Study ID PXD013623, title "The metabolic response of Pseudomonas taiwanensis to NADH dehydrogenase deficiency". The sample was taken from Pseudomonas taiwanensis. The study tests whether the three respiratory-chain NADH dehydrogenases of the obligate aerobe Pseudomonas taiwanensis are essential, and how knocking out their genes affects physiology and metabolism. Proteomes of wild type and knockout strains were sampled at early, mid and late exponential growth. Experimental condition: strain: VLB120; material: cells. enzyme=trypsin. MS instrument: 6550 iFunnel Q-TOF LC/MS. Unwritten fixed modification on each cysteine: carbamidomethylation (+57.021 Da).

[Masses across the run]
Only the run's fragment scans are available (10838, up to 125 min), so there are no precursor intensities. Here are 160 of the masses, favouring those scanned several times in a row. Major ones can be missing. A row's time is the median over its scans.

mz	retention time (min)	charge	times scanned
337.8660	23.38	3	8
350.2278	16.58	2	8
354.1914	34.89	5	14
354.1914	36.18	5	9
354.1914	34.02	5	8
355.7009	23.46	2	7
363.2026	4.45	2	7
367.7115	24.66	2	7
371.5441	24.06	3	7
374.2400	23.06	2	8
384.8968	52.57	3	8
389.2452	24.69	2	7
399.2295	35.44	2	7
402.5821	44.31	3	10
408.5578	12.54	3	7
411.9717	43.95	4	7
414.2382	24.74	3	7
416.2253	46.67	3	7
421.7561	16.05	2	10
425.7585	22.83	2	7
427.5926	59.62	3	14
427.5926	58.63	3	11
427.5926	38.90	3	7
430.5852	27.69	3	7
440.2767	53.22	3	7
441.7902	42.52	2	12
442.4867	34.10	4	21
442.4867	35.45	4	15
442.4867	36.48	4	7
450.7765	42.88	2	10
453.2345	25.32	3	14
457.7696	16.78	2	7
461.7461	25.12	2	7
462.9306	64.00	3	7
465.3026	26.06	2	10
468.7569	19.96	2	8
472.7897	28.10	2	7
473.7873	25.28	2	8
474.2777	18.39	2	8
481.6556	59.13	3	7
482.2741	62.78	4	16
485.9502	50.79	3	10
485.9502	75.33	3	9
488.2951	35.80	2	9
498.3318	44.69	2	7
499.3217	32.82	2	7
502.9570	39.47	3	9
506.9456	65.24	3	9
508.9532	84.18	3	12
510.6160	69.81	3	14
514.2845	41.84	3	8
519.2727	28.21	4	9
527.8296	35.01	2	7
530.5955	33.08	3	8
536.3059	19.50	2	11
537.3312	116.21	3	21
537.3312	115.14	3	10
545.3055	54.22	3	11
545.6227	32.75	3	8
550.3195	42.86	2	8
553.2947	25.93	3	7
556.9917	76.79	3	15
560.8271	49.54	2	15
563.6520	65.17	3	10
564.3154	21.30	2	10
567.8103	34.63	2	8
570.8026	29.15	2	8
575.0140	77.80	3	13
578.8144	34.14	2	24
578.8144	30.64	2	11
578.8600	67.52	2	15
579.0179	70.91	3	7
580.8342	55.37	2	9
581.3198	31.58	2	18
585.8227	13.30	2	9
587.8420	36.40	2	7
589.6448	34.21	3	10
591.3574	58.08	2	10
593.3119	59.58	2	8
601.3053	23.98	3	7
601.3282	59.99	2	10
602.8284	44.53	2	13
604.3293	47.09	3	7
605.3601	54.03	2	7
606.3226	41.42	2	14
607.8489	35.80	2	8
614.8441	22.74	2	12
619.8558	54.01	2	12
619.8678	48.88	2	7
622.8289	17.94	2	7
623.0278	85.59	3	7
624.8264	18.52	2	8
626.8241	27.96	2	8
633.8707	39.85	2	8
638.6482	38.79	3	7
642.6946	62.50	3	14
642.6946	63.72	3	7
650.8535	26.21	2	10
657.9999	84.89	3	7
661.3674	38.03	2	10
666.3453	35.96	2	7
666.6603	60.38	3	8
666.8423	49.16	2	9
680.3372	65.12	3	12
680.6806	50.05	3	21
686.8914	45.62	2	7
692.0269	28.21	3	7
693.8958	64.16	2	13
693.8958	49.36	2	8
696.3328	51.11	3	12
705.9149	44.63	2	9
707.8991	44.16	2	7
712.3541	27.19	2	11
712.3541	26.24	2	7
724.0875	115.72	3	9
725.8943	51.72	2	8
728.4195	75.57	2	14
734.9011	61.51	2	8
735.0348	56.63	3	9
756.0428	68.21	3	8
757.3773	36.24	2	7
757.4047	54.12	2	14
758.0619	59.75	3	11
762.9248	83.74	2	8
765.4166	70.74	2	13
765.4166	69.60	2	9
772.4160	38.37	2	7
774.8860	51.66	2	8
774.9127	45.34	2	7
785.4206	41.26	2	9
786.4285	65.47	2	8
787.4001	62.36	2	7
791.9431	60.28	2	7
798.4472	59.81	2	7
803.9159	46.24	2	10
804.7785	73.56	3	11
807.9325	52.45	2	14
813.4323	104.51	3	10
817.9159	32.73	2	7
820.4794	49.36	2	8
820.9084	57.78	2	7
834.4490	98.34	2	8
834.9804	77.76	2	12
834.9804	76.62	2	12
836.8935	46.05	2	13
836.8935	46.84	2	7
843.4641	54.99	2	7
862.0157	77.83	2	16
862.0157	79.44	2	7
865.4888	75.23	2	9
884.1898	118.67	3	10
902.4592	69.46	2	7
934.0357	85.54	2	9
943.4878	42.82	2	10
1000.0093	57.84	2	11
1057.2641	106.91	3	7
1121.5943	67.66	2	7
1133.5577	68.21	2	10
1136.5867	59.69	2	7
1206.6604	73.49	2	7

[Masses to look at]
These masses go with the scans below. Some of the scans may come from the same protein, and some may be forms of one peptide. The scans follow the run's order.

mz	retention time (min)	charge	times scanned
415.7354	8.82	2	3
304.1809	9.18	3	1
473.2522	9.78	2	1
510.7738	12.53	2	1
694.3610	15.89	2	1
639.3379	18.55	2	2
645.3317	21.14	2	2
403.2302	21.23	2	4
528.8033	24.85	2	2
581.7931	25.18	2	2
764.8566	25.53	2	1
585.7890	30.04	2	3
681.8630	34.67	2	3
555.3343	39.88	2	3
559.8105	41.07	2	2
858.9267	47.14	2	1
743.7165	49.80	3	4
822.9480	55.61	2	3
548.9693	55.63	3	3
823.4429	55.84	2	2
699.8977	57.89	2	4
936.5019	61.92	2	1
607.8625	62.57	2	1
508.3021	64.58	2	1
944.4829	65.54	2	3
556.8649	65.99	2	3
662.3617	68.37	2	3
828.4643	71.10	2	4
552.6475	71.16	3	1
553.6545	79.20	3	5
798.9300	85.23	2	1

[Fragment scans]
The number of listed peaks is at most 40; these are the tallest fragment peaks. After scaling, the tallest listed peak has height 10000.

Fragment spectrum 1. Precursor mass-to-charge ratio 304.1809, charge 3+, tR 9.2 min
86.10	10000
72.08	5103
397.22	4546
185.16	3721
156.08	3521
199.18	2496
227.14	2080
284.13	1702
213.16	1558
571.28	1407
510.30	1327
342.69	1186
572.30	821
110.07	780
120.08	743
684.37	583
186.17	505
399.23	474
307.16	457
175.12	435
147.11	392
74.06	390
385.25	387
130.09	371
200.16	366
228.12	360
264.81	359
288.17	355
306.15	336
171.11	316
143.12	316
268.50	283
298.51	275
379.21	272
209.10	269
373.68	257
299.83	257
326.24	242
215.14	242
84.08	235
Leading candidate: LLIGEHTK
Chance of being right: 90%
Source protein: Bacterioferritin (bfr, A0A7L9GGR7)
Peak identities: y1 2+ = 74.06 | imm. K-NH3 = 84.08 | imm. L/I = 86.10 | imm. H = 110.07 | y1 = 147.11 | a2 = 199.18 | p-NH3 3+ = 298.51 | y6 2+ = 342.69 | y7 2+ = 399.23 | y5 = 571.28 | y6 = 684.37

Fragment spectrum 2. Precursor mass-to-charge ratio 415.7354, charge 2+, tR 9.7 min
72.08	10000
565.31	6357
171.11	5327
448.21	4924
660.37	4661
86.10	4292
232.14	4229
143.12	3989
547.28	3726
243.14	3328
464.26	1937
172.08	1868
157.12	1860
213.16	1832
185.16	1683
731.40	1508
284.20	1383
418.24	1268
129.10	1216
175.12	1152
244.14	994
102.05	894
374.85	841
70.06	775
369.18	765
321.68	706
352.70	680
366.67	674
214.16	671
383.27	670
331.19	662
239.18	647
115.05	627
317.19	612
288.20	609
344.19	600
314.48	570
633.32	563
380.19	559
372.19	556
Leading candidate: VALVTDGR
Chance of being right: 99%
Source protein: Phosphogluconate dehydratase (edd, A0ABR6V4X0)
Peak identities: imm. V = 72.08 | imm. L/I = 86.10 | a2 = 143.12 | b2 = 171.11 | y1 = 175.12 | internal LV-CO = 185.16 | internal LV = 213.16 | y2 = 232.14 | b3 = 284.20 | y6-H2O 2+ = 321.68 | b4 = 383.27 | y4 = 448.21 | y5 = 547.28 | y6 = 660.37 | y7 = 731.40

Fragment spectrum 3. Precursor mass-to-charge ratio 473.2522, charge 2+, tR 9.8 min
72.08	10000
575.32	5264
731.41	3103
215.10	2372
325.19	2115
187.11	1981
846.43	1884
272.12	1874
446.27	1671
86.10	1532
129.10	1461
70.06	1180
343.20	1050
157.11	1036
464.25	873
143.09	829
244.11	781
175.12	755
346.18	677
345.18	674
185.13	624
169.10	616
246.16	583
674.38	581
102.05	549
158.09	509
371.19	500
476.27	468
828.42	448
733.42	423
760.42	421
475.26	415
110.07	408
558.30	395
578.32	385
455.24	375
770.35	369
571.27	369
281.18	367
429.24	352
Leading candidate: VDGVEGTLR
Chance of being right: 99%
Source protein: Phosphogluconate dehydratase (edd, A0ABR6V4X0)
Peak identities: imm. V = 72.08 | imm. L/I = 86.10 | imm. E = 102.05 | y1-NH3 = 158.09 | y1 = 175.12 | a2 = 187.11 | b2 = 215.10 | b3 = 272.12 | a4 = 343.20 | b4 = 371.19 | y4 = 446.27 | p-H2O 2+ = 464.25 | y5 = 575.32 | y6 = 674.38 | y7 = 731.41 | y8-H2O = 828.42 | y8 = 846.43

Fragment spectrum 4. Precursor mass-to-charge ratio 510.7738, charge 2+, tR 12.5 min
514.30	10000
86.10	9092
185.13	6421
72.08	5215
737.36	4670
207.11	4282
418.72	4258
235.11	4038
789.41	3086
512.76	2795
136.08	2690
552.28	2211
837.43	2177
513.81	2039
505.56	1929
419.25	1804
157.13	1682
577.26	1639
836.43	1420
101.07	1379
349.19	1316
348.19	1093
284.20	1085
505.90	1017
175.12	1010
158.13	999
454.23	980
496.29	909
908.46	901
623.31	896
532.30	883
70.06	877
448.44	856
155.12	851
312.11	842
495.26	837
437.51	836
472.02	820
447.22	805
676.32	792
Leading candidate: LAVNAGGGSFK
Chance of being right: 99%
Source protein: Histidine--tRNA ligase (hisS, A0A7L9GH07)
Peak identities: imm. V = 72.08 | imm. L/I = 86.10 | a2 = 157.13 | b2 = 185.13 | internal SF-CO = 207.11 | internal SF = 235.11 | b3 = 284.20 | y10 2+ = 454.23 | y5 = 495.26 | y6 = 552.28 | y7 = 623.31 | y8 = 737.36 | y9 = 836.43

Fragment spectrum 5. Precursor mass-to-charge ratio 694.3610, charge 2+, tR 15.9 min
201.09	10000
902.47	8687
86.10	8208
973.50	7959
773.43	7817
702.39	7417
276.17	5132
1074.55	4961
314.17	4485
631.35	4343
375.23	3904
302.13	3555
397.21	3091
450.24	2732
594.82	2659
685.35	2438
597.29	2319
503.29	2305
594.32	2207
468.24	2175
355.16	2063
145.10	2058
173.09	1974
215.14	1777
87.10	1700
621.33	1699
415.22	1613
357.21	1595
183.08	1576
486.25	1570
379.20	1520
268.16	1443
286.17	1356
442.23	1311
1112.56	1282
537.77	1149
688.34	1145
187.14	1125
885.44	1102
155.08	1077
Leading candidate: EALTAEAAQQVTR
Chance of being right: 99%
Source protein: Phosphogluconate dehydratase (edd, A0ABR6V4X0)
Peak identities: imm. L/I = 86.10 | imm. L/I 13C = 87.10 | a2 = 173.09 | b2-H2O = 183.08 | b2 = 201.09 | internal LT = 215.14 | y2 = 276.17 | a3 = 286.17 | internal TAE = 302.13 | b3 = 314.17 | internal ALTA = 357.21 | y3 = 375.23 | b4-H2O = 397.21 | b4 = 415.22 | b5-H2O = 468.24 | b5 = 486.25 | y4 = 503.29 | y10 2+ = 537.77 | y11 2+ = 594.32 | y11 2+ 13C = 594.82 | b6-H2O = 597.29 | y12-NH3 2+ = 621.33 | y5 = 631.35 | p-H2O 2+ = 685.35 | y6 = 702.39 | y7 = 773.43 | b9 = 885.44 | y8 = 902.47 | y9 = 973.50 | y10 = 1074.55 | b11 = 1112.56

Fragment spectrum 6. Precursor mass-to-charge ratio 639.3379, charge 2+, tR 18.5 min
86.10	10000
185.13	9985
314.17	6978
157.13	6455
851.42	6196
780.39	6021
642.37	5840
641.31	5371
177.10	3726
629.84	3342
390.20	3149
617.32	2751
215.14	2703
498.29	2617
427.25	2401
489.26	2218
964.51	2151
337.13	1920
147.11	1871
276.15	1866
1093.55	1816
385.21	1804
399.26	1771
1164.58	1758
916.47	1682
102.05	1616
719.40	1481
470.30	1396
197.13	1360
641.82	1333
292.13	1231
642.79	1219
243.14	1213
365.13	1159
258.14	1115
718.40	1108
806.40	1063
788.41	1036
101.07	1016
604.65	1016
Leading candidate: LAEIAYQVNEK
Chance of being right: 99%
Source protein: ATP-dependent protease ATPase subunit HslU (hslU, A0A7L9GKV6)
Peak identities: imm. L/I = 86.10 | imm. Q = 101.07 | imm. E = 102.05 | y1 = 147.11 | a2 = 157.13 | b2 = 185.13 | y2-H2O = 258.14 | y2 = 276.15 | internal YQ = 292.13 | b3 = 314.17 | internal AEIA = 385.21 | y3 = 390.20 | a4 = 399.26 | b4 = 427.25 | a5 = 470.30 | y4 = 489.26 | b5 = 498.29 | y5 = 617.32 | y6 = 780.39 | y7 = 851.42 | y8 = 964.51 | y9 = 1093.55 | y10 = 1164.58

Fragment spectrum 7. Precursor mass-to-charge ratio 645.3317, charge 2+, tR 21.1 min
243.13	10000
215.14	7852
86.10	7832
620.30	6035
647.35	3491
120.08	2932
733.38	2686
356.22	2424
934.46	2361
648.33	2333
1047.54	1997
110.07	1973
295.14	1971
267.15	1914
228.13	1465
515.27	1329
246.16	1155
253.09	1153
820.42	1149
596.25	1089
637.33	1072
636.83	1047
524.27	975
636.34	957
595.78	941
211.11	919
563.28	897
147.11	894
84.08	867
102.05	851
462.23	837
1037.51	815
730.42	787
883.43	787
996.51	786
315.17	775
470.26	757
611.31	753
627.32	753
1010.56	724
Leading candidate: LELNSLGTSEAR
Chance of being right: 99%
Source protein: Histidine--tRNA ligase (hisS, A0A7L9GH07)
Peak identities: imm. L/I = 86.10 | imm. E = 102.05 | a2 = 215.14 | internal LN = 228.13 | b2 = 243.13 | y2 = 246.16 | b3 = 356.22 | y4 = 462.23 | b4 = 470.26 | y10-H2O 2+ = 515.27 | y10 2+ = 524.27 | y5 = 563.28 | y6 = 620.30 | p-H2O 2+ = 636.34 | p-NH3 2+ = 636.83 | p-NH3 2+ 13C = 637.33 | y7 = 733.38 | y8 = 820.42 | y9 = 934.46 | y10 = 1047.54

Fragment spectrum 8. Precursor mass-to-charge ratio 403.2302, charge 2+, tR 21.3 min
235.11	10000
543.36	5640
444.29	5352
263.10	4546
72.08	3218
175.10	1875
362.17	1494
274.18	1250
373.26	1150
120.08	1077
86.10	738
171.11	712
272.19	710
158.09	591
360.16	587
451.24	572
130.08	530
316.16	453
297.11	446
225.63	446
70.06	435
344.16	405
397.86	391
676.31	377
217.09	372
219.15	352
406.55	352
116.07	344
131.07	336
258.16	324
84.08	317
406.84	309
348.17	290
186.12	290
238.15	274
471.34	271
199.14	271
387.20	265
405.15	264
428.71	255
Leading candidate: DFVAVVR
Chance of being right: 90%
Source protein: Phosphogluconate dehydratase (edd, A0ABR6V4X0)
Peak identities: imm. V = 72.08 | imm. F = 120.08 | y1-NH3 = 158.09 | internal VA = 171.11 | internal VV = 199.14 | a2 = 235.11 | b2 = 263.10 | y5 2+ = 272.19 | y2 = 274.18 | b3-H2O = 344.16 | b3 = 362.17 | y3 = 373.26 | y4 = 444.29 | y5 = 543.36

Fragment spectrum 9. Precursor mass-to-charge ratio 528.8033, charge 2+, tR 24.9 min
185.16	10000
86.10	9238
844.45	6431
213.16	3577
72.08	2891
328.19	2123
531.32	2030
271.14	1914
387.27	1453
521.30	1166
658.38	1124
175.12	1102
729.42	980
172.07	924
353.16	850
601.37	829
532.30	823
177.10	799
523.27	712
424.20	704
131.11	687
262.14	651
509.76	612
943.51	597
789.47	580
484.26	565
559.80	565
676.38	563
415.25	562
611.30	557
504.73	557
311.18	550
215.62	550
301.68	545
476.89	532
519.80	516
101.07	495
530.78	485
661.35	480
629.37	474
Leading candidate: LVDAGVDIVR
Chance of being right: 99%
Source protein: 4-hydroxy-3-methylbut-2-en-1-yl diphosphate synthase (flavodoxin) (ispG, A0ABR6V4D1)
Peak identities: imm. V = 72.08 | imm. L/I = 86.10 | y1 = 175.12 | a2 = 185.16 | b2 = 213.16 | b3 = 328.19 | y3 = 387.27 | p-H2O 2+ = 519.80 | y5 = 601.37 | y6 = 658.38 | y7 = 729.42 | y8 = 844.45 | y9 = 943.51

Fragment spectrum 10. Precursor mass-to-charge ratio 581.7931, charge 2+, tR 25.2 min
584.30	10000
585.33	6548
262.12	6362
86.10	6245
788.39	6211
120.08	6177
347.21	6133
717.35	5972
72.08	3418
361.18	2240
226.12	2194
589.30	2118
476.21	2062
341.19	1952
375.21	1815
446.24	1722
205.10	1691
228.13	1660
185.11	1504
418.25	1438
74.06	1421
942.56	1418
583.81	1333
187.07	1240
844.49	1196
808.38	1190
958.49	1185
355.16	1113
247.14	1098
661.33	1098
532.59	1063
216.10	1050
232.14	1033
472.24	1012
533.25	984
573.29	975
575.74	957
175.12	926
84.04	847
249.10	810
Leading candidate: FGGLAGAIDEGR
Chance of being right: 99%
Source protein: Delta-aminolevulinic acid dehydratase (hemB, A0ABR6V4A4)
Peak identities: imm. E-H2O = 84.04 | imm. L/I = 86.10 | imm. F = 120.08 | internal EG = 187.07 | b2 = 205.10 | internal GGL = 228.13 | y2 = 232.14 | b3 = 262.12 | a4 = 347.21 | y3 = 361.18 | b4 = 375.21 | a5 = 418.25 | b5 = 446.24 | y4 = 476.21 | y5 = 589.30 | y7 = 717.35 | y8 = 788.39 | y10 = 958.49

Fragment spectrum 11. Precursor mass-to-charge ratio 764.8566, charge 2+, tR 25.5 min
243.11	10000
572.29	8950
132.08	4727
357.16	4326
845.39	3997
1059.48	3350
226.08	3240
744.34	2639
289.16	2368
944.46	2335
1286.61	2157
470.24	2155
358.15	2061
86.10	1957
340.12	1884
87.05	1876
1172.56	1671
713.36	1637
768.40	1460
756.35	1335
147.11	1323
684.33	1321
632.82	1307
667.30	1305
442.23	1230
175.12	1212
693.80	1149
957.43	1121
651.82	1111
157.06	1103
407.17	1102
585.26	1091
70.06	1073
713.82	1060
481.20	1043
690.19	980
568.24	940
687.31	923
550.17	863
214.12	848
Leading candidate: NQNLDVTGDPWGGR
Chance of being right: 99%
Source protein: Cytochrome bo(3) ubiquinol oxidase subunit 1 (cyoB, A0ABR6V4H5)
Peak identities: imm. P = 70.06 | imm. L/I = 86.10 | a1 = 87.05 | y1 = 175.12 | b2-NH3 = 226.08 | b2 = 243.11 | y3 = 289.16 | b3-NH3 = 340.12 | b4 = 470.24 | b5-NH3 = 568.24 | y5 = 572.29 | b5 = 585.26 | b6-NH3 = 667.30 | b6 = 684.33 | y7 = 744.34 | p-NH3 2+ = 756.35 | y8 = 845.39 | y9 = 944.46 | b9 = 957.43 | y10 = 1059.48 | y11 = 1172.56 | y12 = 1286.61

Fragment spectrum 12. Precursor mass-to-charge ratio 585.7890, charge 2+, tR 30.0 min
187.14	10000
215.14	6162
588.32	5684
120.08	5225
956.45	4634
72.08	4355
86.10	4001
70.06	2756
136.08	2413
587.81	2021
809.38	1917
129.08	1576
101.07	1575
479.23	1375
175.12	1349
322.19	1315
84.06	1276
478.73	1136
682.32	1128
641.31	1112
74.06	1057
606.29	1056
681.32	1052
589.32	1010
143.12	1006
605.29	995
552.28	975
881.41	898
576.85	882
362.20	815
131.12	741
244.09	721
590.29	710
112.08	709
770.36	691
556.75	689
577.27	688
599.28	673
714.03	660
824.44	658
Leading candidate: TLFQETEFR
Chance of being right: 50%
Competing matches: TIFQETEFR, probability 50%
Mass alone cannot separate the I and L versions.
Source protein: Delta-aminolevulinic acid dehydratase (hemB, A0ABR6V4A4)
Peak identities for the leading candidate: a1 = 74.06 | imm. L/I = 86.10 | imm. Q = 101.07 | imm. F = 120.08 | y1 = 175.12 | a2 = 187.14 | b2 = 215.14 | y2 = 322.19 | b3 = 362.20 | y4 = 552.28 | y5 = 681.32 | y6 = 809.38 | y7 = 956.45

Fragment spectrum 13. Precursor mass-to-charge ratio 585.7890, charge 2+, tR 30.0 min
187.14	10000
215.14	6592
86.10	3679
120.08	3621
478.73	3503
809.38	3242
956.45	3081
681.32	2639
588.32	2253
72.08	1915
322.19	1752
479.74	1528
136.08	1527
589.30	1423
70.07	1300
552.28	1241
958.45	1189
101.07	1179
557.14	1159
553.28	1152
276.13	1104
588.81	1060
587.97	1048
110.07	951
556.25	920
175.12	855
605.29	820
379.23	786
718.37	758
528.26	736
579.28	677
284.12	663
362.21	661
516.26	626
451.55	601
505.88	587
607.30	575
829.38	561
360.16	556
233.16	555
Leading candidate: TLFQETEFR
Chance of being right: 50%
Competing matches: TIFQETEFR, probability 50%
Mass alone cannot separate the I and L versions.
Source protein: Delta-aminolevulinic acid dehydratase (hemB, A0ABR6V4A4)
Peak identities for the leading candidate: imm. L/I = 86.10 | imm. Q = 101.07 | imm. F = 120.08 | y1 = 175.12 | a2 = 187.14 | b2 = 215.14 | internal FQ = 276.13 | y2 = 322.19 | b3 = 362.21 | y7 2+ = 478.73 | y4 = 552.28 | y5 = 681.32 | y6 = 809.38 | y7 = 956.45

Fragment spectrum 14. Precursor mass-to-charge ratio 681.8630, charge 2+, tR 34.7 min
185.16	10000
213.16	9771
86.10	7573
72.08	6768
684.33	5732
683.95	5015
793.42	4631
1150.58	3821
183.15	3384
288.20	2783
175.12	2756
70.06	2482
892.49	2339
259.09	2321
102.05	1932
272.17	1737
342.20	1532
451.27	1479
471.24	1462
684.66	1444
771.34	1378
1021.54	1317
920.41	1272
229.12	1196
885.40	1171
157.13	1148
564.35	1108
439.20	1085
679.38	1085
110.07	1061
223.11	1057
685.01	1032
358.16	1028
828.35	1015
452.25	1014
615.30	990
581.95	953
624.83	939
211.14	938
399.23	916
Leading candidate: LVEEVNDLYIR
Chance of being right: 99%
Source protein: Uncharacterized protein (ICN73_06130, A0A7L9GJH9)
Peak identities: imm. V = 72.08 | imm. L/I = 86.10 | imm. E = 102.05 | y1 = 175.12 | a2 = 185.16 | b2 = 213.16 | internal EE = 259.09 | y2 = 288.20 | b3 = 342.20 | internal VEE = 358.16 | y3 = 451.27 | b4 = 471.24 | y4 = 564.35 | y5 = 679.38 | y6 = 793.42 | y7 = 892.49 | y8 = 1021.54 | y9 = 1150.58

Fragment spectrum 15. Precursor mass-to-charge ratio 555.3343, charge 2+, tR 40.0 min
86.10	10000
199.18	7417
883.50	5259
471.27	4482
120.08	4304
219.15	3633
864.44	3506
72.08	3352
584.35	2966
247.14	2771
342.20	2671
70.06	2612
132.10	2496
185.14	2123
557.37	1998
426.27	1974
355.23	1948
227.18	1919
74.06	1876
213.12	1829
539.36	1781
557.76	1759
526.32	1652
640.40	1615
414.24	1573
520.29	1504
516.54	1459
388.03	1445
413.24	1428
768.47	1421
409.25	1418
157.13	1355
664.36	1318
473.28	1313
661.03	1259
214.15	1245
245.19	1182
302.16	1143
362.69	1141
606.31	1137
Leading candidate: ILDALLPQAR
Chance of being right: 99%
Source protein: ATP-dependent protease ATPase subunit HslU (hslU, A0A7L9GKV6)
Peak identities: imm. P = 70.06 | imm. L/I = 86.10 | a2 = 199.18 | b2 = 227.18 | b3 = 342.20 | b4 = 413.24 | y4 = 471.27 | b5 = 526.32 | y5 = 584.35 | y7 = 768.47 | y8 = 883.50

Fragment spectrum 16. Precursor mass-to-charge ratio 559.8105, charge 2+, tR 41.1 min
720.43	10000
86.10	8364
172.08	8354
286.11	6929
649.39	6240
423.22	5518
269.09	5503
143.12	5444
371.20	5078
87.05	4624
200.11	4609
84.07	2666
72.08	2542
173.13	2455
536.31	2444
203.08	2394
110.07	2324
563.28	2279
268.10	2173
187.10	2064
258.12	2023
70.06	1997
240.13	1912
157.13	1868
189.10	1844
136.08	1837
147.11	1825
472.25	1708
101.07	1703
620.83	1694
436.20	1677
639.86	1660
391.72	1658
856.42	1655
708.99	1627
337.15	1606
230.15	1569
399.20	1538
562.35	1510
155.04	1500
Leading candidate: GNNIALIFEK
Chance of being right: 99%
Source protein: Ornithine carbamoyltransferase (ICN73_01400, A0A7L9GGK5)
Peak identities: imm. L/I = 86.10 | imm. N = 87.05 | y1 = 147.11 | b2-NH3 = 155.04 | a3 = 258.12 | b3-H2O = 268.10 | b3-NH3 = 269.09 | b3 = 286.11 | a4 = 371.20 | b4 = 399.20 | y3 = 423.22 | y4 = 536.31 | y5 = 649.39 | y6 = 720.43

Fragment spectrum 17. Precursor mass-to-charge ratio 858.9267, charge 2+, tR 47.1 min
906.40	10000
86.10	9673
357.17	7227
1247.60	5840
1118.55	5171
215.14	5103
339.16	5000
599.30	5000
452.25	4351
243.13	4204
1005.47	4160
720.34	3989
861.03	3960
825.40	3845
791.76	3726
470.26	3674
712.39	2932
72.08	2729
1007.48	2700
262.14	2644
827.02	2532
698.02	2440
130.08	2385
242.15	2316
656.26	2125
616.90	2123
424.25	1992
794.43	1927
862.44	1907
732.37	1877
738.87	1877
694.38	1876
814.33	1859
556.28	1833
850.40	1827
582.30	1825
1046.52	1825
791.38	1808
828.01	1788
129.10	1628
Leading candidate: EINLELVGEETDLDK
Chance of being right: 99%
Source protein: Chemotaxis protein CheA (ICN73_25090, A0A7L9GF65)
Peak identities: imm. V = 72.08 | imm. L/I = 86.10 | y1-NH3 = 130.08 | a2 = 215.14 | b2 = 243.13 | y2 = 262.14 | b3-H2O = 339.16 | b3 = 357.17 | b4-H2O = 452.25 | b4 = 470.26 | b5 = 599.30 | b6-H2O = 694.38 | b6 = 712.39 | y6 = 720.34 | b7-NH3 = 794.43 | y8 = 906.40 | y9 = 1005.47 | y10 = 1118.55 | y11 = 1247.60

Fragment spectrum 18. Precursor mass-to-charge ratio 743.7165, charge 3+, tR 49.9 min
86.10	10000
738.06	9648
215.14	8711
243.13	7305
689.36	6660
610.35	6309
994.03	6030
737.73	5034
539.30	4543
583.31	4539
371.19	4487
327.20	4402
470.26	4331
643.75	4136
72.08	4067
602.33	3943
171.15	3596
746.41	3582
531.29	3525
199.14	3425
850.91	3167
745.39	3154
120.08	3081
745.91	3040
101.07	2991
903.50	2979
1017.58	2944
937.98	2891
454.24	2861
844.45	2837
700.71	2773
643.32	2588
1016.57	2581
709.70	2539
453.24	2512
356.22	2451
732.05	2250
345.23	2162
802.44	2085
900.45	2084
Leading candidate: ELLDAGLLHEDVNTVAGHGLR
Chance of being right: 90%
Source protein: Phosphogluconate dehydratase (edd, A0ABR6V4X0)
Peak identities: imm. V = 72.08 | imm. L/I = 86.10 | a2 = 215.14 | b2 = 243.13 | y3 = 345.23 | b3 = 356.22 | b4-H2O = 453.24 | y9-NH3 2+ = 454.24 | y5 = 539.30 | y6 = 610.35 | y20 3+ = 700.71 | p-H2O 3+ = 737.73 | p-NH3 3+ = 738.06 | y16 2+ = 844.45 | y19 2+ = 994.03
Another precursor seems to contribute: AGIEVITISAGELGR, 2+, precursor 743.41. Ions: b5 = 470.26 | y5 = 531.29 | y6 = 602.33 | y7 = 689.36 | y8 = 802.44 | y9 = 903.50 | y10 = 1016.57

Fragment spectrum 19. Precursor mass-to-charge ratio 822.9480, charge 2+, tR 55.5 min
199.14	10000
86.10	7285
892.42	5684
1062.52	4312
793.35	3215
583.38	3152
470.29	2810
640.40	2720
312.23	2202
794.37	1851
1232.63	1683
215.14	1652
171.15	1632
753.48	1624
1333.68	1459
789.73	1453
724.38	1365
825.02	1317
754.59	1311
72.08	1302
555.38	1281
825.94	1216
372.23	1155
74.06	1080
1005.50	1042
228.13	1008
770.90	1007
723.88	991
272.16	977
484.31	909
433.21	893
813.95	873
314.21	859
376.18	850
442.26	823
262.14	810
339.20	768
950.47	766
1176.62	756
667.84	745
Leading candidate: VVITGLGIVSCLGNDK
Chance of being right: 99%
Source protein: 3-oxoacyl-[acyl-carrier-protein] synthase 1 (fabB, A0A7L9GEQ4)
Peak identities: imm. V = 72.08 | imm. T = 74.06 | imm. L/I = 86.10 | a2 = 171.15 | b2 = 199.14 | internal IT = 215.14 | internal GLG = 228.13 | y2 = 262.14 | internal ITG = 272.16 | b3 = 312.23 | internal VIT = 314.21 | y3 = 376.18 | y4 = 433.21 | b5 = 470.29 | a6 = 555.38 | b6 = 583.38 | b7 = 640.40 | y14 2+ = 723.88 | y14 2+ 13C = 724.38 | b8 = 753.48 | y7 = 793.35 | p-H2O 2+ = 813.95 | y8 = 892.42 | y9 = 1005.50 | y10 = 1062.52 | y12 = 1232.63 | y13 = 1333.68

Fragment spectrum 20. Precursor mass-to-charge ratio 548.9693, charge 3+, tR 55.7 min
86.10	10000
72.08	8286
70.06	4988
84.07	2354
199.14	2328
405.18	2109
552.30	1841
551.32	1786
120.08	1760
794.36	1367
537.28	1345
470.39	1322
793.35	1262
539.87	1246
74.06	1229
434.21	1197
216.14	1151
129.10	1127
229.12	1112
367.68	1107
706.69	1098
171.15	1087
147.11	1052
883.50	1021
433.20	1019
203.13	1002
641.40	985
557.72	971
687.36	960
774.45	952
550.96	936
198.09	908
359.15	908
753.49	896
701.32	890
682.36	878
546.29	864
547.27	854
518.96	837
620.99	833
The same neutral mass as scan 19, in a different charge state and at about the same time. Shared peaks include scan 19's b2, b8, y4 and y7.
Leading candidate: VVITGLGIVSCLGNDK
Chance of being right: 90%
Source protein: 3-oxoacyl-[acyl-carrier-protein] synthase 1 (fabB, A0A7L9GEQ4)
Peak identities: imm. V = 72.08 | y1 2+ = 74.06 | imm. L/I = 86.10 | y1-H2O = 129.10 | y1 = 147.11 | a2 = 171.15 | b2 = 199.14 | y4 = 433.20 | y5 = 546.29 | b8 = 753.49 | y7 = 793.35

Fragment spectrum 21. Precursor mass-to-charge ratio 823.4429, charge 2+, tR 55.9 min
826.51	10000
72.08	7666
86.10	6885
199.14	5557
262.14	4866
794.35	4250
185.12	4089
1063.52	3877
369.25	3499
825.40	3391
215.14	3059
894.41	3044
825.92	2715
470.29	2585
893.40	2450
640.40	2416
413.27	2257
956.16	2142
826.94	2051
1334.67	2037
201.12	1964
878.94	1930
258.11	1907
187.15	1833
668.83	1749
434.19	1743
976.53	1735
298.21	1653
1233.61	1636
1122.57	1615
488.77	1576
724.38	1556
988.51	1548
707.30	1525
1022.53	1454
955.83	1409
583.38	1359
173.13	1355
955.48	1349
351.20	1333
Compared with scan 19, this peptide measures about 0.99 Da heavier. Recurring here: that scan's b2, b5, b6, b7 and y2. Moved by the same mass: scan 19's y4 to 434.19, y8 to 893.40, y10 to 1063.52, y12 to 1233.61, y13 to 1334.67.
Leading candidate: VVITGLGIVSCLGN(+0.98)DK
Chance of being right: 98%
Source protein: 3-oxoacyl-[acyl-carrier-protein] synthase 1 (fabB, A0A7L9GEQ4)
Peak identities: imm. V = 72.08 | imm. L/I = 86.10 | internal IT-CO = 187.15 | b2 = 199.14 | internal IT = 215.14 | y2 = 262.14 | b4 = 413.27 | y4 = 434.19 | b5 = 470.29 | b6 = 583.38 | b7 = 640.40 | y6 = 707.30 | y14 2+ = 724.38 | y8 = 893.40 | y10 = 1063.52 | y12 = 1233.61 | y13 = 1334.67

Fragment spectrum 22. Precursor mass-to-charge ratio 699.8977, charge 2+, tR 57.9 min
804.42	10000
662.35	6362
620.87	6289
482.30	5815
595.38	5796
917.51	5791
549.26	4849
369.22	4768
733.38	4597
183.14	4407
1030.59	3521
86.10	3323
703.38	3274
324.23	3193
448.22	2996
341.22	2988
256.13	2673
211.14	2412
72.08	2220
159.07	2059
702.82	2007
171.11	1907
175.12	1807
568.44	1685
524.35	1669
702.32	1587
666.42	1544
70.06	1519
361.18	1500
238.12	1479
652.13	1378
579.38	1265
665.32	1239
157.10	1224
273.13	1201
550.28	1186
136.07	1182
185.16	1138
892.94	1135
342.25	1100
Leading candidate: ASPLLLAALTSGER
Chance of being right: 99%
Source protein: Hcp family type VI secretion system effector (HU747_25420, A0ABR6VEH4)
Peak identities: imm. P = 70.06 | imm. L/I = 86.10 | b2 = 159.07 | y1 = 175.12 | internal PL = 211.14 | b3-H2O = 238.12 | b3 = 256.13 | internal PLL = 324.23 | a4 = 341.22 | y3 = 361.18 | b4 = 369.22 | y4 = 448.22 | b5 = 482.30 | y5 = 549.26 | internal PLLLAA = 579.38 | b6 = 595.38 | y12 2+ = 620.87 | y6 = 662.35 | b7 = 666.42 | y7 = 733.38 | y8 = 804.42 | y9 = 917.51 | y10 = 1030.59

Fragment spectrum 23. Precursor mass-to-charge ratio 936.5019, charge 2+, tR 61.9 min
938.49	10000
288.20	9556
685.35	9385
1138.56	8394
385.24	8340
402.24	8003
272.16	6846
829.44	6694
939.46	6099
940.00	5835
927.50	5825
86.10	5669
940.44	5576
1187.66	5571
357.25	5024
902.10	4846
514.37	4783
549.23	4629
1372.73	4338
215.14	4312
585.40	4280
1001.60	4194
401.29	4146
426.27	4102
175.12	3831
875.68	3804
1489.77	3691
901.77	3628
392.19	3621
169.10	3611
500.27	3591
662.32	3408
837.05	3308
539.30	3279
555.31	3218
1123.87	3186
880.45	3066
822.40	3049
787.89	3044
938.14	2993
Leading candidate: ITGLN(+0.98)GQGESSELALLLR
Chance of being right: 99%
Source protein: Protein translocase subunit SecD (secD, A0A7L9GH27)
Peak identities: imm. L/I = 86.10 | y1 = 175.12 | b2 = 215.14 | b3 = 272.16 | y2 = 288.20 | a4 = 357.25 | b4 = 385.24 | y3 = 401.29 | b5 = 500.27 | y4 = 514.37 | y5 = 585.40 | b7 = 685.35 | y16 2+ = 829.44 | p-H2O 2+ = 927.50 | b10-H2O = 940.44 | y9 = 1001.60 | y11 = 1187.66 | y13 = 1372.73

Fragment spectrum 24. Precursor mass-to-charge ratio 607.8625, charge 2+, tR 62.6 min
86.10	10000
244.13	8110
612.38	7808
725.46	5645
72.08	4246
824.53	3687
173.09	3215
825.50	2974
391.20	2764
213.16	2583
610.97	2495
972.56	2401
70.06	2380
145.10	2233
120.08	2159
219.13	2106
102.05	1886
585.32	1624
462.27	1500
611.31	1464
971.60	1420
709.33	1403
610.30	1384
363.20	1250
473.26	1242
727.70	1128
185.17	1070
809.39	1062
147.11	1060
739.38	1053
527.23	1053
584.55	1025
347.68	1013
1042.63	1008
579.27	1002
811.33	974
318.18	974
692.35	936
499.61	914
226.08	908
Leading candidate: TAAFVLPLLNR
Chance of being right: 99%
Source protein: DEAD/DEAH box helicase (ICN73_25850, A0A7L9GFR3)
Peak identities: imm. P = 70.06 | imm. V = 72.08 | imm. L/I = 86.10 | imm. F = 120.08 | a2 = 145.10 | b2 = 173.09 | internal VL-CO = 185.17 | internal VL = 213.16 | b3 = 244.13 | internal AFV = 318.18 | a4 = 363.20 | b4 = 391.20 | y5 = 612.38 | y6 = 725.46 | y7 = 824.53 | y8 = 971.60 | y9 = 1042.63

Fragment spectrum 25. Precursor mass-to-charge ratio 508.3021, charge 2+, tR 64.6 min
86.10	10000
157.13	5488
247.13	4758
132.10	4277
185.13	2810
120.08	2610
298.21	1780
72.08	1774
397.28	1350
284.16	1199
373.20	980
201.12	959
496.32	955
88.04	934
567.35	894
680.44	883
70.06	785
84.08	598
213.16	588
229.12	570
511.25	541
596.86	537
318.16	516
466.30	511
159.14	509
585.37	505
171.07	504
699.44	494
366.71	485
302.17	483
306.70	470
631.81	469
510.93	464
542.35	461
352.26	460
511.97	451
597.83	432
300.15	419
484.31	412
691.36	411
Leading candidate: AILVSTLADL
Chance of being right: 99%
Source protein: Ornithine carbamoyltransferase (ICN73_01400, A0A7L9GGK5)
Peak identities: imm. V = 72.08 | imm. L/I = 86.10 | imm. D = 88.04 | y1 = 132.10 | a2 = 157.13 | internal LV = 213.16 | y2-H2O = 229.12 | y2 = 247.13 | internal STL-H2O = 284.16 | b3 = 298.21 | y3-H2O = 300.15 | internal STL = 302.17 | y3 = 318.16 | internal STLA = 373.20 | b4 = 397.28 | b5-H2O = 466.30 | b5 = 484.31 | b6-H2O = 567.35 | b6 = 585.37 | b7-H2O = 680.44

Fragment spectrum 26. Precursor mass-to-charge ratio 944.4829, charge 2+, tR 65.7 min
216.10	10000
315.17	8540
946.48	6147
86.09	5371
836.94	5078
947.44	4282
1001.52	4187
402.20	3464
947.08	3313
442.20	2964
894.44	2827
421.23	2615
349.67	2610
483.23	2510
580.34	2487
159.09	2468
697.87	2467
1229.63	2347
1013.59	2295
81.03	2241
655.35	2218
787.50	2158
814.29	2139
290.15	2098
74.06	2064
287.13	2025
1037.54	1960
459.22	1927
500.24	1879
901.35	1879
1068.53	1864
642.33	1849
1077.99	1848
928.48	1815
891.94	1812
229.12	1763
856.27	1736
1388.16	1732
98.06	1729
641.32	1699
Leading candidate: SQVSGSIDLNLEELIDR
Chance of being right: 90%
Source protein: 3-oxoacyl-[acyl-carrier-protein] synthase 1 (fabB, A0A7L9GEQ4)
Peak identities: imm. L/I = 86.09 | b2 = 216.10 | internal ID = 229.12 | y2 = 290.15 | b3 = 315.17 | b4 = 402.20 | b5-NH3 = 442.20 | b5 = 459.22 | b7-H2O = 641.32 | y15 2+ = 836.94 | y8 = 1001.52 | y10 = 1229.63

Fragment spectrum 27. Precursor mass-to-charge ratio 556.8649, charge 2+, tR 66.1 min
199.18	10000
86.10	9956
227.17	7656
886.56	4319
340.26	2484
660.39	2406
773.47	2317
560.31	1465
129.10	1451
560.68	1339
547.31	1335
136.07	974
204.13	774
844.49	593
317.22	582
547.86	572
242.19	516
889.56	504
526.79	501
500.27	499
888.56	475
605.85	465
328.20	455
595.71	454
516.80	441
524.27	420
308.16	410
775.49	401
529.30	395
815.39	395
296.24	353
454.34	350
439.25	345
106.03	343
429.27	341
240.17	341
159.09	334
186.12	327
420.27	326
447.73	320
Leading candidate: LILLLETLGK
Chance of being right: 99%
Source protein: Histidine--tRNA ligase (hisS, A0A7L9GH07)
Peak identities: imm. L/I = 86.10 | y1-H2O = 129.10 | y2-H2O = 186.12 | a2 = 199.18 | y2 = 204.13 | b2 = 227.17 | y3 = 317.22 | b3 = 340.26 | y5-H2O = 529.30 | y5 = 547.31 | p-H2O 2+ = 547.86 | y6 = 660.39 | y7 = 773.47 | y8 = 886.56

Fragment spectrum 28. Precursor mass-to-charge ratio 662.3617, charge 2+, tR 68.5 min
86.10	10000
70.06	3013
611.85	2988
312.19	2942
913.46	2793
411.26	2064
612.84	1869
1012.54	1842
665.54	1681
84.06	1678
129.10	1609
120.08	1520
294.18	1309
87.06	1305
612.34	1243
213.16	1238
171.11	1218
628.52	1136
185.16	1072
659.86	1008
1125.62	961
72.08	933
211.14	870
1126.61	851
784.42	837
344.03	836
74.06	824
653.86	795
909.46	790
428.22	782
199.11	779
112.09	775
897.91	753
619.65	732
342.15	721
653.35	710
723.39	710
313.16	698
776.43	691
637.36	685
Leading candidate: TPIVEFTELFK
Chance of being right: 99%
Source protein: Histidine--tRNA ligase (hisS, A0A7L9GH07)
Peak identities: imm. P = 70.06 | imm. V = 72.08 | a1 = 74.06 | imm. L/I = 86.10 | imm. F = 120.08 | y1-H2O = 129.10 | a2 = 171.11 | internal IV-CO = 185.16 | b2 = 199.11 | internal IV = 213.16 | y2 = 294.18 | b3 = 312.19 | b4 = 411.26 | y10 2+ = 611.85 | y5 = 637.36 | p-H2O 2+ = 653.35 | p-NH3 2+ = 653.86 | y6 = 784.42 | y7 = 913.46 | y8 = 1012.54 | y9 = 1125.62

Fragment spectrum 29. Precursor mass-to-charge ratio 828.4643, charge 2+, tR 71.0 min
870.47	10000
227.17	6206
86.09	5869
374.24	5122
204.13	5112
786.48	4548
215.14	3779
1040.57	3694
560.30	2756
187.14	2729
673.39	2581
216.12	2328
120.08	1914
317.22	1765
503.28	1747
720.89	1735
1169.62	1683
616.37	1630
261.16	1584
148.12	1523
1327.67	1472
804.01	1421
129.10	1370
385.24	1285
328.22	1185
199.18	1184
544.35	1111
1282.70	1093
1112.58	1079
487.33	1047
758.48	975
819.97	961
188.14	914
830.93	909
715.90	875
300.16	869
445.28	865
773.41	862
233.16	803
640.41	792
Leading candidate: ILFLEGIPNVQDLGK
Chance of being right: 99%
Source protein: Bacterioferritin (bfr, A0A7L9GGR7)
Peak identities: imm. F = 120.08 | y1-H2O = 129.10 | a2 = 199.18 | y2 = 204.13 | b2 = 227.17 | internal LF-CO = 233.16 | internal LF = 261.16 | internal LEG = 300.16 | y3 = 317.22 | b3 = 374.24 | b4 = 487.33 | internal LFLE = 503.28 | y5 = 560.30 | b5 = 616.37 | b6 = 673.39 | a7 = 758.48 | y7 = 773.41 | b7 = 786.48 | y8 = 870.47 | y10 = 1040.57 | y11 = 1169.62 | y12 = 1282.70

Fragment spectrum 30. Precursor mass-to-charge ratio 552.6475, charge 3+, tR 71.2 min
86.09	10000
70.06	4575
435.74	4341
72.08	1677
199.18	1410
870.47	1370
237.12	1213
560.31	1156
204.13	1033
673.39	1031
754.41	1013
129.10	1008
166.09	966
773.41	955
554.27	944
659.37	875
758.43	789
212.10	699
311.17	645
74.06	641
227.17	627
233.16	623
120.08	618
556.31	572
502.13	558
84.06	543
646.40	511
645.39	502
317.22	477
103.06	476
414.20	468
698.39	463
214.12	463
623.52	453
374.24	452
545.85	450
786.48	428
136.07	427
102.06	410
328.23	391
The same neutral mass as scan 29, at another charge and at about the same time. Shared peaks include scan 29's b3, b6, b7, y2, y3, y5, y7 and y8.
Leading candidate: ILFLEGIPNVQDLGK
Chance of being right: 99%
Source protein: Bacterioferritin (bfr, A0A7L9GGR7)
Peak identities: imm. P = 70.06 | imm. V = 72.08 | y1 2+ = 74.06 | imm. L/I = 86.09 | imm. E = 102.06 | imm. F = 120.08 | y1-H2O = 129.10 | a2 = 199.18 | y2 = 204.13 | internal PN = 212.10 | internal NV = 214.12 | b2 = 227.17 | internal PNV = 311.17 | y3 = 317.22 | b3 = 374.24 | internal QDLG = 414.20 | y8 2+ = 435.74 | y5 = 560.31 | a6 = 645.39 | y6 = 659.37 | b6 = 673.39 | y7 = 773.41 | b7 = 786.48 | y8 = 870.47

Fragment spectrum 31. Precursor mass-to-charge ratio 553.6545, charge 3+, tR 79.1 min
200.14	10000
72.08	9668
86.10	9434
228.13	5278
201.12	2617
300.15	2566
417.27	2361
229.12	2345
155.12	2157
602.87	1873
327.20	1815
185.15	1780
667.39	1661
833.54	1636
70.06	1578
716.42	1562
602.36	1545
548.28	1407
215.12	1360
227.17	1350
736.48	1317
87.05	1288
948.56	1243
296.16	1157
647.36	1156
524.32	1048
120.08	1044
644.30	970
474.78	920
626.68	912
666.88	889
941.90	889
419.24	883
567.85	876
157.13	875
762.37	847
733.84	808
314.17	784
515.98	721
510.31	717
Leading candidate: NLVEALADPLVHLVR
Chance of being right: 99%
Source protein: Chemotaxis protein CheA (ICN73_25090, A0A7L9GF65)
Peak identities: imm. P = 70.06 | imm. V = 72.08 | imm. L/I = 86.10 | a1 = 87.05 | a2 = 200.14 | internal VE-CO = 201.12 | b2 = 228.13 | internal VE = 229.12 | internal EAL-H2O = 296.16 | internal VEA = 300.15 | internal EAL = 314.17 | b3 = 327.20 | y7 2+ = 417.27 | y8 2+ = 474.78 | y9 2+ = 510.31 | y4 = 524.32 | y11 2+ = 602.36 | y12 2+ = 666.88 | y13 2+ = 716.42 | y6 = 736.48 | y7 = 833.54 | y8 = 948.56

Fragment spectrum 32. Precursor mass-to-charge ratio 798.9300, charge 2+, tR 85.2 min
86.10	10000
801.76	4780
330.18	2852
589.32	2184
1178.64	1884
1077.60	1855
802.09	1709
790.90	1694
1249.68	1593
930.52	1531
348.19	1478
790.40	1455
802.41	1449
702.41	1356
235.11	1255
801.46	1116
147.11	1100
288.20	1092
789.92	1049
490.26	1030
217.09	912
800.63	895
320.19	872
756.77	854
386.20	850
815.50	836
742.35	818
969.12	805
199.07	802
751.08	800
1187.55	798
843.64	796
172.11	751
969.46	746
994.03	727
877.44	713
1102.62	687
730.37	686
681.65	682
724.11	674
Leading candidate: FSIATFDLIVSDLR
Chance of being right: 99%
Source protein: Sigma-54-dependent Fis family transcriptional regulator (HU747_24900, A0ABR6VFH8)
Peak identities: imm. L/I = 86.10 | b2-H2O = 217.09 | b2 = 235.11 | y2 = 288.20 | a3 = 320.19 | b3-H2O = 330.18 | b3 = 348.19 | y3-NH3 = 386.20 | y4 = 490.26 | y5 = 589.32 | y6 = 702.41 | p-H2O 2+ = 789.92 | y7 = 815.50 | b8-H2O = 877.44 | y8 = 930.52 | y9 = 1077.60 | y10 = 1178.64 | y11 = 1249.68

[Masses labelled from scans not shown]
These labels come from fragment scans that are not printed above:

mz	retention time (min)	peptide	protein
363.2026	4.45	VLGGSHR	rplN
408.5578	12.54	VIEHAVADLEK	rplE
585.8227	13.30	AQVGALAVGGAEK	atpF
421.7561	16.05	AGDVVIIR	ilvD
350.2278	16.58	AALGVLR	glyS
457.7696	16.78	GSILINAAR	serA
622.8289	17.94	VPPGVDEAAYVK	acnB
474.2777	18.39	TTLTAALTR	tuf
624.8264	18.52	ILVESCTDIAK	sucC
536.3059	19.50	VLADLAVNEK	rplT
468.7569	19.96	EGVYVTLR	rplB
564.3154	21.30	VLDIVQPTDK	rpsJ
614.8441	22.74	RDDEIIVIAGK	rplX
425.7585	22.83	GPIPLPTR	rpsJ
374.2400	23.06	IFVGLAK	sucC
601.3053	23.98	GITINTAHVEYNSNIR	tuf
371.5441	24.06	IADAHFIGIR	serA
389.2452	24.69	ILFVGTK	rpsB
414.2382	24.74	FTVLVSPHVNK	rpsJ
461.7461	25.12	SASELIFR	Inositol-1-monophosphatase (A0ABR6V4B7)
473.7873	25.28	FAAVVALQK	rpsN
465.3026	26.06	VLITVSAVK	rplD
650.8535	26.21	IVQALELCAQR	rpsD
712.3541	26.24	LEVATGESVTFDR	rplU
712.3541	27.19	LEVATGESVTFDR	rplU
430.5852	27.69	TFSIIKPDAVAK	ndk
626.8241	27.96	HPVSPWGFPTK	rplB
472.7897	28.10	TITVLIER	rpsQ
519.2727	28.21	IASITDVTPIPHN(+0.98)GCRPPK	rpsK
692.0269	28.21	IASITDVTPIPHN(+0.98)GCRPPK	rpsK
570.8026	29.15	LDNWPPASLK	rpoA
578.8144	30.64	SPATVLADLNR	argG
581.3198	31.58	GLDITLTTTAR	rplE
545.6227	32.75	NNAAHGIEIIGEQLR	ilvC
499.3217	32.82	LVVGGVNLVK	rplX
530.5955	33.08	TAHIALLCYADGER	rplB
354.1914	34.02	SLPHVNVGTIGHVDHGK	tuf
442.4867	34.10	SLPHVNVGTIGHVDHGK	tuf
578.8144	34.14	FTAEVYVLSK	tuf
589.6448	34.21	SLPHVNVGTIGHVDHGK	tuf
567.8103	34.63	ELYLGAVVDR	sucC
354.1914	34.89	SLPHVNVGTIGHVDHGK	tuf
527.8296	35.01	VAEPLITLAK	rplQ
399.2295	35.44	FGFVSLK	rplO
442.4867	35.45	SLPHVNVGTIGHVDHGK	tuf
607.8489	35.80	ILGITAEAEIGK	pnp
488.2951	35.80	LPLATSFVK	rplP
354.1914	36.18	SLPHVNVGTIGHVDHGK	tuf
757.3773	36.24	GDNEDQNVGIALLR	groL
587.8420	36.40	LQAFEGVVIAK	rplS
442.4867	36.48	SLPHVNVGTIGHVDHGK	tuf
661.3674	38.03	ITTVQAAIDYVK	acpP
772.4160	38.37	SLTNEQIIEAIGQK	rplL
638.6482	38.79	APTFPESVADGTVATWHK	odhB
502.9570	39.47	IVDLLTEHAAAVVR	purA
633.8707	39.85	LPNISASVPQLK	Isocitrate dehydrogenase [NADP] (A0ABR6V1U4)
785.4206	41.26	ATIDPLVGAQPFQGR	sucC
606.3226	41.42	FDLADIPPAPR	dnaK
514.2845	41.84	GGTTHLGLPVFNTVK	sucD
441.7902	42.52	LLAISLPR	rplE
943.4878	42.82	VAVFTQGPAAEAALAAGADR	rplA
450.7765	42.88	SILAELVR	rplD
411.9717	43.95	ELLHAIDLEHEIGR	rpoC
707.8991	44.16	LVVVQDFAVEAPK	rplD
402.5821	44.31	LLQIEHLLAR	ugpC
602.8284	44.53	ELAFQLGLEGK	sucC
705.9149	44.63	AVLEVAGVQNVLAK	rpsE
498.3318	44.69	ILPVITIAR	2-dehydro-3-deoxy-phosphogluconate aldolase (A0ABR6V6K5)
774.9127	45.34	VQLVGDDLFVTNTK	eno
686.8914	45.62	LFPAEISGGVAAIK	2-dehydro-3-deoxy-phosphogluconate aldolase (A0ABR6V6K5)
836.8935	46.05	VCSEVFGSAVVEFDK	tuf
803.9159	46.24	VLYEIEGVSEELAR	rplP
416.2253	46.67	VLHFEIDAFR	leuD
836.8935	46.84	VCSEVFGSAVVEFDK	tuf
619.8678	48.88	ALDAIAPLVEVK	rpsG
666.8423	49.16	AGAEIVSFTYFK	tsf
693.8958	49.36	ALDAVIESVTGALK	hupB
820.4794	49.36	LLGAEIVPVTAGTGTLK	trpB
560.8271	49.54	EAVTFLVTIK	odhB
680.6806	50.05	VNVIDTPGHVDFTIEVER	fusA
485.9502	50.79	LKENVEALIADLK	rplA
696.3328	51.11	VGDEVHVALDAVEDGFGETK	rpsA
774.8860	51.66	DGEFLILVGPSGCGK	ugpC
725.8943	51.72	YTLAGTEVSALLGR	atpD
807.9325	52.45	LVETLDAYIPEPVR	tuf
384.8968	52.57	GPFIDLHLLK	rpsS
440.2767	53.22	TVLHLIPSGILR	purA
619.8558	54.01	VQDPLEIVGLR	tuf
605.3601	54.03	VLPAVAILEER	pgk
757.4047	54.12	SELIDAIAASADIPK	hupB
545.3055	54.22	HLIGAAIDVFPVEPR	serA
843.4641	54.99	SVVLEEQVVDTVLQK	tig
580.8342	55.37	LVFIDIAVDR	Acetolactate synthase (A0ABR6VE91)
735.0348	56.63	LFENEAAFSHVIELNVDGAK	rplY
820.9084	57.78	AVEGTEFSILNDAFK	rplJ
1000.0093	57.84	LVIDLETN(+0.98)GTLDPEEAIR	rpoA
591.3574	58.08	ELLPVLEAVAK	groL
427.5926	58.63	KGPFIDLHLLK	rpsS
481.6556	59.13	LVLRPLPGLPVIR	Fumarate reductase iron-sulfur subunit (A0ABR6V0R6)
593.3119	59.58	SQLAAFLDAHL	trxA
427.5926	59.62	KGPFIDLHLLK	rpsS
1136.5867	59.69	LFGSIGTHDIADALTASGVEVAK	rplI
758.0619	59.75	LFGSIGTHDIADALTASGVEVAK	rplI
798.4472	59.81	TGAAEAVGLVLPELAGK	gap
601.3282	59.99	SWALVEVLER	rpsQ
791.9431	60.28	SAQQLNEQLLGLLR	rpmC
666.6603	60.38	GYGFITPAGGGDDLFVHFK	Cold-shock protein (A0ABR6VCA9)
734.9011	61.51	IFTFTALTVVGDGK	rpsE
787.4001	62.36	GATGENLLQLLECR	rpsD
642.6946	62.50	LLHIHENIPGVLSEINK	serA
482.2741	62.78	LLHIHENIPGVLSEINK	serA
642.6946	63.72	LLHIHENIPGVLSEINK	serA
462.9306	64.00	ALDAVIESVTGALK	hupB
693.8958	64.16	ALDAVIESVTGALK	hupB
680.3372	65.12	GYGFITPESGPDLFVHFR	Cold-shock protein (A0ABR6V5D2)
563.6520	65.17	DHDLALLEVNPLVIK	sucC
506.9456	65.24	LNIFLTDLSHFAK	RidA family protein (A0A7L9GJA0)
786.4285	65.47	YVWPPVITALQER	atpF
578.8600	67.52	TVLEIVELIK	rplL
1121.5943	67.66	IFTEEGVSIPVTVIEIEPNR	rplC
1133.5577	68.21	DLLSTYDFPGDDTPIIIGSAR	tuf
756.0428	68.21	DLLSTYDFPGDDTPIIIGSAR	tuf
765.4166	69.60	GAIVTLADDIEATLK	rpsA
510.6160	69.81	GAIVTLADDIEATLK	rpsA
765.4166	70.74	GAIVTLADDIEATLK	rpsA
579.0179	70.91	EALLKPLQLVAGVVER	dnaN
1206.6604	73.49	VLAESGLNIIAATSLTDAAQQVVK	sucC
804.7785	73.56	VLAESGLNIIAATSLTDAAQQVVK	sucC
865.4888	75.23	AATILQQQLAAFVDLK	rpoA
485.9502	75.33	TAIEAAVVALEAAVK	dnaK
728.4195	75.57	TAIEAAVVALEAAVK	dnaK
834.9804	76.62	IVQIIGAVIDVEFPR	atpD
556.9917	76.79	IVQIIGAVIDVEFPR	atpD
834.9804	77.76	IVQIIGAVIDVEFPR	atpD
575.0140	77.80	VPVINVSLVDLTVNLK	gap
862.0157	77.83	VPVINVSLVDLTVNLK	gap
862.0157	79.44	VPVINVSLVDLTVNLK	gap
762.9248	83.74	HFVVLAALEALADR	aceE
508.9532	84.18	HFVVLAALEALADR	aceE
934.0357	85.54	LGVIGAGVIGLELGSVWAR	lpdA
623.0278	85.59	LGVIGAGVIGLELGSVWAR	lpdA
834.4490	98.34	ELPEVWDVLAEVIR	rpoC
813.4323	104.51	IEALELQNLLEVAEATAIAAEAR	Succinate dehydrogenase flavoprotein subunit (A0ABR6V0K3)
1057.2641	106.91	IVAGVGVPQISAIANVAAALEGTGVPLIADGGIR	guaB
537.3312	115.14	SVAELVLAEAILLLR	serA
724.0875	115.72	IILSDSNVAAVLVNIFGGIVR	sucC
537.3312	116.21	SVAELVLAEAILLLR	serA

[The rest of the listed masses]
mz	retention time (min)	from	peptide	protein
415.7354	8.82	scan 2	VALVTDGR	edd
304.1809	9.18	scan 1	LLIGEHTK	bfr
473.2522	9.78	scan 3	VDGVEGTLR	edd
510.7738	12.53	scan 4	LAVNAGGGSFK	hisS
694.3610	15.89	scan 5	EALTAEAAQQVTR	edd
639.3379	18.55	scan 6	LAEIAYQVNEK	hslU
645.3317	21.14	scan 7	LELNSLGTSEAR	hisS
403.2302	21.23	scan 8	DFVAVVR	edd
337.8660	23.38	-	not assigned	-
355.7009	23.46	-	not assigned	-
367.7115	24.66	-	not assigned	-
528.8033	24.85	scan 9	LVDAGVDIVR	ispG
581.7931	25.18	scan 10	FGGLAGAIDEGR	hemB
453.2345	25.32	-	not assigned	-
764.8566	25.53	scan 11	NQNLDVTGDPWGGR	cyoB
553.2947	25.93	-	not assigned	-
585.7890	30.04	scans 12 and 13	TLFQETEFR (I or L uncertain)	hemB
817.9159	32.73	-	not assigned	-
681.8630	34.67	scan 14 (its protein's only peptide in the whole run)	LVEEVNDLYIR	Uncharacterized protein (A0A7L9GJH9) (rests on one peptide)
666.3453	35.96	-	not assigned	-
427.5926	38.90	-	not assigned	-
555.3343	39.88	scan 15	ILDALLPQAR	hslU
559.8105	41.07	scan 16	GNNIALIFEK	Ornithine carbamoyltransferase (A0A7L9GGK5)
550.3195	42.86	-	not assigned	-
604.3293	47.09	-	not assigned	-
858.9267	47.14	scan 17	EINLELVGEETDLDK	Chemotaxis protein CheA (A0A7L9GF65)
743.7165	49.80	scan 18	ELLDAGLLHEDVNTVAGHGLR	edd
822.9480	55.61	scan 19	VVITGLGIVSCLGNDK	fabB
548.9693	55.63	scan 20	VVITGLGIVSCLGNDK	fabB
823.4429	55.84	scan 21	VVITGLGIVSCLGN(+0.98)DK	fabB
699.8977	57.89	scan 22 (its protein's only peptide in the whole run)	ASPLLLAALTSGER	Hcp family type VI secretion system effector (A0ABR6VEH4) (rests on one peptide)
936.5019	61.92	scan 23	ITGLN(+0.98)GQGESSELALLLR	secD
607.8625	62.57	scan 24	TAAFVLPLLNR	DEAD/DEAH box helicase (A0A7L9GFR3)
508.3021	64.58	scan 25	AILVSTLADL	Ornithine carbamoyltransferase (A0A7L9GGK5)
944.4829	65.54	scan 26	SQVSGSIDLNLEELIDR	fabB
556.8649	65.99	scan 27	LILLLETLGK	hisS
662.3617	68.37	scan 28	TPIVEFTELFK	hisS
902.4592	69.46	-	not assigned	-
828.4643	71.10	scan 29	ILFLEGIPNVQDLGK	bfr
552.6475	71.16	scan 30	ILFLEGIPNVQDLGK	bfr
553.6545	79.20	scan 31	NLVEALADPLVHLVR	Chemotaxis protein CheA (A0A7L9GF65)
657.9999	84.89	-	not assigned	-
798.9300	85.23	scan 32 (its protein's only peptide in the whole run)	FSIATFDLIVSDLR	Sigma-54-dependent Fis family transcriptional regulator (A0ABR6VFH8) (rests on one peptide)
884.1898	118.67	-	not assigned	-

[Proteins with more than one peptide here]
- Scans 1, 29 and 30: 2 peptides of Bacterioferritin (bfr, A0A7L9GGR7). These scans cover residues 62-84 of its 157 residues.
- Scans 2, 3, 5, 8 and 18: 5 peptides of Phosphogluconate dehydratase (edd, A0ABR6V4X0). These scans cover residues 255-267, 359-379, 469-475, 504-511 and 546-554 of its 608 residues.
- Scans 4, 7, 27 and 28: 4 peptides of Histidine--tRNA ligase (hisS, A0A7L9GH07). These scans cover residues 43-53, 164-175, 313-322 and 362-372 of its 429 residues.
- Scans 6 and 15: 2 peptides of ATP-dependent protease ATPase subunit HslU (hslU, A0A7L9GKV6). These scans cover residues 130-139 and 376-386 of its 447 residues.
- Scans 10, 12 and 13: 2 peptides of Delta-aminolevulinic acid dehydratase (hemB, A0ABR6V4A4). These scans cover residues 21-29 and 283-294 of its 324 residues.
- Scans 16 and 25: 2 peptides of Ornithine carbamoyltransferase (ICN73_01400, A0A7L9GGK5). These scans cover residues 46-55 and 327-336 of its 336 residues.
- Scans 17 and 31: 2 peptides of Chemotaxis protein CheA (ICN73_25090, A0A7L9GF65). These scans cover residues 446-475 of its 747 residues.
- Scans 19, 20, 21 and 26: 2 peptides of 3-oxoacyl-[acyl-carrier-protein] synthase 1 (fabB, A0A7L9GEQ4). These scans cover residues 4-19 and 46-62 of its 406 residues.